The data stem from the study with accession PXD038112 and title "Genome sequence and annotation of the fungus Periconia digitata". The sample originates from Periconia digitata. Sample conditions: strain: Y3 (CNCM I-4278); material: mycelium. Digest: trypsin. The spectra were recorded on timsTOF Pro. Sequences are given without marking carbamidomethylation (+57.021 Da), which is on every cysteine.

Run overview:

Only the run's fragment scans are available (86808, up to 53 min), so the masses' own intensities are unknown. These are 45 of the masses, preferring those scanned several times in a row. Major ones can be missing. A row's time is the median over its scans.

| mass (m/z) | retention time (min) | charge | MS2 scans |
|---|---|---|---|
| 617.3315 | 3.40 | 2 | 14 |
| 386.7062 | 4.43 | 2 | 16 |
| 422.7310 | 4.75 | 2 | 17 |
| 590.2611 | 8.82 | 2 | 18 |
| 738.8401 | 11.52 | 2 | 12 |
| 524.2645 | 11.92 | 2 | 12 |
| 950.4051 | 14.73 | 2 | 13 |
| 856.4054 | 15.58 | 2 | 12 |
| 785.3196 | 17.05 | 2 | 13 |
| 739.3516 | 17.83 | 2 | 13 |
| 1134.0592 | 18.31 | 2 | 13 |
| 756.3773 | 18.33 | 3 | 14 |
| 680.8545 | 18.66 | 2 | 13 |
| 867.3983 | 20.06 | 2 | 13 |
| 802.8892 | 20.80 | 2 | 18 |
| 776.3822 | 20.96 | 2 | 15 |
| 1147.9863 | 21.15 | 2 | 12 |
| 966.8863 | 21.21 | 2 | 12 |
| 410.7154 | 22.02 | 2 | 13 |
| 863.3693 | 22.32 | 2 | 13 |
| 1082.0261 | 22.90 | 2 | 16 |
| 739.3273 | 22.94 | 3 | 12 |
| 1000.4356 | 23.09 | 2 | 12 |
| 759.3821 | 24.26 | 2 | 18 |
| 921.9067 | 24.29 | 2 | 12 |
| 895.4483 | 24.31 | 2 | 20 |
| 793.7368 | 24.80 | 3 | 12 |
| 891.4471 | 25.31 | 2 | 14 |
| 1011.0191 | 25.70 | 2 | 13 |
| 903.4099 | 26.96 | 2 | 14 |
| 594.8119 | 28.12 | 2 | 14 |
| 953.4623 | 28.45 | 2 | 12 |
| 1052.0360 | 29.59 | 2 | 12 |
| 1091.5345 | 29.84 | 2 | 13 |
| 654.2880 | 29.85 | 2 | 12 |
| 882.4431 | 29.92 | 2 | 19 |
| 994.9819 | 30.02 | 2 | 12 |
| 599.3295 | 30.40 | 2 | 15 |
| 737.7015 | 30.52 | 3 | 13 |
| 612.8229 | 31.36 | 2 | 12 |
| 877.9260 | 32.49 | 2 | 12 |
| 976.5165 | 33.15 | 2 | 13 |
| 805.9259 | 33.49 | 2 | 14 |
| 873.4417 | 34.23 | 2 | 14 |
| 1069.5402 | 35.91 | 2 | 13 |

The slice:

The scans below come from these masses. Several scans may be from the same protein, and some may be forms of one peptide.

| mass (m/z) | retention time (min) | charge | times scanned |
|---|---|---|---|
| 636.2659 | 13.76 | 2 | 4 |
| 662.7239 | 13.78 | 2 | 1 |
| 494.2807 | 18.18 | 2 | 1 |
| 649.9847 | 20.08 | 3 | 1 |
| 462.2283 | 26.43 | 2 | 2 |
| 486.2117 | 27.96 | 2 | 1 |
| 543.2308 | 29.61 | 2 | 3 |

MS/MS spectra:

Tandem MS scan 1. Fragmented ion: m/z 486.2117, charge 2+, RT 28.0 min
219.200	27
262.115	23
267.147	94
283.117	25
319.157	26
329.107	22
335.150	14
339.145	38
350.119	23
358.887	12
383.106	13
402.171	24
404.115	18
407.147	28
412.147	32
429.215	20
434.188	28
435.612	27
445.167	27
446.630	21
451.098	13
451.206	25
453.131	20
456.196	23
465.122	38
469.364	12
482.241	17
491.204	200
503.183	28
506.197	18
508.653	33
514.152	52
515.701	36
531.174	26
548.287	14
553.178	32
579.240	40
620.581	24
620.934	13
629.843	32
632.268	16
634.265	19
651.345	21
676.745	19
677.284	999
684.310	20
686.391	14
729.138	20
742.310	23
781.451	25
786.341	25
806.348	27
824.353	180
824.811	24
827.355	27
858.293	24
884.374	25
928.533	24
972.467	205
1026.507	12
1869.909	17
Peptide call: FFWGDGDK - 99%
Source protein: Cytochrome c oxidase subunit (PDIGIT_LOCUS8913, A0A9W4XWD4)
Fragment annotation: 267.147 [a2], 319.157 [y3], 339.145 [y6^2], 434.188 [y4], 491.204 [y5], 506.197 [internal FWGD], 677.284 [y6], 806.348 [y7-H2O], 824.353 [y7]

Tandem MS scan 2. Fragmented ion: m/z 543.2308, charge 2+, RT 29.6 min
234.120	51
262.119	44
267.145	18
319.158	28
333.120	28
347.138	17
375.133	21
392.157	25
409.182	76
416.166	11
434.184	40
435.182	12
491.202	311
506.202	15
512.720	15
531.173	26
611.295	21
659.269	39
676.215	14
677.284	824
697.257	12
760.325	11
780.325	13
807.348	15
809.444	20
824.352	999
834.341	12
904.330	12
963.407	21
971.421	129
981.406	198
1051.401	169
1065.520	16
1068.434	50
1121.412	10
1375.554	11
Against scan 1, the neutral mass is about 114.04 Da heavier. Recurring here: scan 1's y3, y4, y5, y6 and y7.
Peptide call: NFFWGDGDK - 99%
Source protein: Cytochrome c oxidase subunit (PDIGIT_LOCUS8913, A0A9W4XWD4)
Fragment annotation: 234.120 [a2], 262.119 [b2], 319.158 [y3], 392.157 [b3-NH3], 409.182 [b3], 416.166 [y4-H2O], 434.184 [y4], 491.202 [y5], 506.202 [internal FWGD], 659.269 [y6-H2O], 677.284 [y6], 824.352 [y7], 971.421 [y8]

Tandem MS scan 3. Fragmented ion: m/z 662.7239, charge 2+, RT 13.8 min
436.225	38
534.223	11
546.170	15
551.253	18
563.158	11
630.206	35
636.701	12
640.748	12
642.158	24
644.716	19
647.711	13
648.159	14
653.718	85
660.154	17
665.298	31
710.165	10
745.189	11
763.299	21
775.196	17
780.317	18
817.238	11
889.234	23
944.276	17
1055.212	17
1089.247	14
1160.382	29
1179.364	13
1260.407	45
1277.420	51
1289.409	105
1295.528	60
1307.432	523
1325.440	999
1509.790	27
Peptide call: FSGAEDNDFNR and an iron(III) ion in place of three protons (+52.911 Da), position not fixed by the fragments - 40%
Source protein: Cytochrome c oxidase subunit (PDIGIT_LOCUS8913, A0A9W4XWD4), if the peptide is right
Fragment annotation: 436.225 [y3], 534.223 [y4-NH3], 551.253 [y4], 653.718 [precursor-H2O^2], 660.154 [b6], 665.298 [y5], 763.299 [y6-NH3], 780.317 [y6], 889.234 [b8], 944.276 [y7-H2O]

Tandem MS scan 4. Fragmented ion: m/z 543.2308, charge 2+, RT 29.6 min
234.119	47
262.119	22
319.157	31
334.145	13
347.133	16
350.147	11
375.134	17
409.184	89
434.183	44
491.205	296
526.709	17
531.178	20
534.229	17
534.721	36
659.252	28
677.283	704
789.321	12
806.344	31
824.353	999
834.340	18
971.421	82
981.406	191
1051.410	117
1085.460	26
The same precursor as scan 2 and at about the same time. Shared peaks include scan 2's b2, b3, y3, y4, y5, y6, y7 and y8.
Peptide call: NFFWGDGDK - 99%
Source protein: Cytochrome c oxidase subunit (PDIGIT_LOCUS8913, A0A9W4XWD4)
Fragment annotation: 234.119 [a2], 262.119 [b2], 319.157 [y3], 409.184 [b3], 434.183 [y4], 491.205 [y5], 534.229 [precursor-H2O^2], 534.721 [precursor-NH3^2], 677.283 [y6], 806.344 [y7-H2O], 824.353 [y7], 971.421 [y8], 1085.460 [precursor]

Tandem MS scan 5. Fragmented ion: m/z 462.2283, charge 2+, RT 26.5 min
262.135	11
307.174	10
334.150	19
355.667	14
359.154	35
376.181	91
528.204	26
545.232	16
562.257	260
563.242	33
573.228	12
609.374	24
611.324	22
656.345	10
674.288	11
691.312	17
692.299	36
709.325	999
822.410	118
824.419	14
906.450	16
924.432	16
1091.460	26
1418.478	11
Peptide call: TLFWNDK - 99%
Source protein: Cytochrome c oxidase subunit (PDIGIT_LOCUS8913, A0A9W4XWD4)
Fragment annotation: 262.135 [y2], 334.150 [internal FW], 359.154 [y3-NH3], 376.181 [y3], 545.232 [y4-NH3], 562.257 [y4], 691.312 [y5-H2O], 692.299 [y5-NH3], 709.325 [y5], 822.410 [y6]

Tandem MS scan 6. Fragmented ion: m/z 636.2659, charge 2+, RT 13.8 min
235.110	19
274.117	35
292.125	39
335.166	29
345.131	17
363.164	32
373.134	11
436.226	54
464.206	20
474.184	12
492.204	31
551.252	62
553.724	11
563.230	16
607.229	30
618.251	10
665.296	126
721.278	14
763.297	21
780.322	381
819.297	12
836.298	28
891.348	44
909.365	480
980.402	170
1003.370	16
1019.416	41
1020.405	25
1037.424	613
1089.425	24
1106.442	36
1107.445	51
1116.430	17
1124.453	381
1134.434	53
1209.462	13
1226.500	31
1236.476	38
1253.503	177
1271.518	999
Peptide call: FSGAEDNDFNR - 99%
Source protein: Cytochrome c oxidase subunit (PDIGIT_LOCUS8913, A0A9W4XWD4)
Fragment annotation: 235.110 [b2], 274.117 [b3-H2O], 292.125 [b3], 363.164 [b4], 373.134 [internal GAED], 436.226 [y3], 492.204 [b5], 551.252 [y4], 553.724 [y10-H2O^2], 607.229 [b6], 665.296 [y5], 721.278 [b7], 763.297 [y6-NH3], 780.322 [y6], 836.298 [b8], 891.348 [y7-H2O], 909.365 [y7], 980.402 [y8], 1019.416 [y9-H2O], 1020.405 [y9-NH3], 1037.424 [y9], 1106.442 [y10-H2O], 1107.445 [y10-NH3], 1124.453 [y10], 1271.518 [precursor]

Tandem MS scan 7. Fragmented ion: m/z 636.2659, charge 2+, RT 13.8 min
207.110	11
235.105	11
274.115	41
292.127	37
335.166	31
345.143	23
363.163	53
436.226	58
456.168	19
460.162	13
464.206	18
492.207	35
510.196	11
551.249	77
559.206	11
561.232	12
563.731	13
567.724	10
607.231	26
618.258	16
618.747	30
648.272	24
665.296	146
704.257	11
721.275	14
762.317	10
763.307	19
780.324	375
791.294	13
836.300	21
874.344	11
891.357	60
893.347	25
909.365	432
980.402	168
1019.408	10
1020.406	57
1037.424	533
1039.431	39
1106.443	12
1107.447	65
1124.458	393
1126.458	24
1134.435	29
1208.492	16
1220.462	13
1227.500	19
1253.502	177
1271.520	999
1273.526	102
Same precursor as scan 6 and at about the same time. The peaks in common include scan 6's y3, y4, y5, y6, y7, y8, y9 and y10.
Peptide call: FSGAEDNDFNR - 99%
Source protein: Cytochrome c oxidase subunit (PDIGIT_LOCUS8913, A0A9W4XWD4)
Fragment annotation: 207.110 [a2], 235.105 [b2], 274.115 [b3-H2O], 292.127 [b3], 363.163 [b4], 436.226 [y3], 492.207 [b5], 551.249 [y4], 607.231 [b6], 648.272 [y5-NH3], 665.296 [y5], 704.257 [b7-NH3], 721.275 [b7], 762.317 [y6-H2O], 780.324 [y6], 836.300 [b8], 891.357 [y7-H2O], 909.365 [y7], 980.402 [y8], 1019.408 [y9-H2O], 1020.406 [y9-NH3], 1037.424 [y9], 1106.443 [y10-H2O], 1124.458 [y10], 1271.520 [precursor]

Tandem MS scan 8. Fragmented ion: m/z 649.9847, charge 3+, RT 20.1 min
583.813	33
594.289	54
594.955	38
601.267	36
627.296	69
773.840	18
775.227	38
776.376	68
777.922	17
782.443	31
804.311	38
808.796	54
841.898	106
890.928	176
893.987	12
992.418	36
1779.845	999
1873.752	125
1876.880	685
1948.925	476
Peptide call: APPMSERPEYPYQNIR - 45%
Source protein: Cytochrome c oxidase subunit (PDIGIT_LOCUS8913, A0A9W4XWD4), if the peptide is right
Fragment annotation: 773.840 [b13^2], 776.376 [y12^2], 841.898 [y13^2], 1779.845 [y14], 1876.880 [y15]

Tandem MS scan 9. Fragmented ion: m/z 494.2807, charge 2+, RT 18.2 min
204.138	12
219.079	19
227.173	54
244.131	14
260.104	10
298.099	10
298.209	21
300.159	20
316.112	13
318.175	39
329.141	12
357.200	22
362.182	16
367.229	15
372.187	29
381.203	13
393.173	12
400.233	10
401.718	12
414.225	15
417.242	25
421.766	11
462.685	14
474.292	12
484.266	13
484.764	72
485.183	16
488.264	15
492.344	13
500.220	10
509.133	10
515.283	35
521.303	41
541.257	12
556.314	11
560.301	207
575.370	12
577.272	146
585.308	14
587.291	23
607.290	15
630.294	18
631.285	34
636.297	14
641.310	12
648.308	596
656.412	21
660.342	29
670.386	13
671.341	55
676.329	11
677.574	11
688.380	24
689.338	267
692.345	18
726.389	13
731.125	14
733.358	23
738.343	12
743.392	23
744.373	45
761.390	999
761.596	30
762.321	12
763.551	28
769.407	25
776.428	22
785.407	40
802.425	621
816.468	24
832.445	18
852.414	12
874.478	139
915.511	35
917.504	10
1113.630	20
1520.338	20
Peptide call: IIIACVNGK - 99%
Source protein: Cytochrome c oxidase subunit (PDIGIT_LOCUS8913, A0A9W4XWD4)
Fragment annotation: 227.173 [b2], 260.104 [internal CV], 298.209 [internal IIA], 318.175 [y3], 381.203 [y7^2], 417.242 [y4], 577.272 [y5], 631.285 [y6-NH3], 648.308 [y6], 670.386 [b6], 744.373 [y7-NH3], 761.390 [y7], 874.478 [y8]

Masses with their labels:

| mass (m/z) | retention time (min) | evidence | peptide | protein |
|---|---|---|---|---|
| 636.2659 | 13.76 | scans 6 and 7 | FSGAEDNDFNR | Cytochrome c oxidase subunit (A0A9W4XWD4) |
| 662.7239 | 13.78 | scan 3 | FSGAEDNDFNR with an iron(III) ion in place of three protons (+52.911 Da) (unlocalised) (only a guess) | Cytochrome c oxidase subunit (A0A9W4XWD4), if the peptide is right |
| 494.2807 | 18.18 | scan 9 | IIIACVNGK | Cytochrome c oxidase subunit (A0A9W4XWD4) |
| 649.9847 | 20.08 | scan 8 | APPMSERPEYPYQNIR (only a guess) | Cytochrome c oxidase subunit (A0A9W4XWD4), if the peptide is right |
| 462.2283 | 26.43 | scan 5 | TLFWNDK | Cytochrome c oxidase subunit (A0A9W4XWD4) |
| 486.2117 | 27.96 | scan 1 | FFWGDGDK | Cytochrome c oxidase subunit (A0A9W4XWD4) |
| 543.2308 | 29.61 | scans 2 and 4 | NFFWGDGDK | Cytochrome c oxidase subunit (A0A9W4XWD4) |

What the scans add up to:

- Scans 1, 2, 4, 5, 6, 7 and 9: 5 peptides of Cytochrome c oxidase subunit (PDIGIT_LOCUS8913, A0A9W4XWD4). These scans cover residues 116-126, 154-162 and 193-208 of its 217 residues. Scans 3 and 8 may belong here too.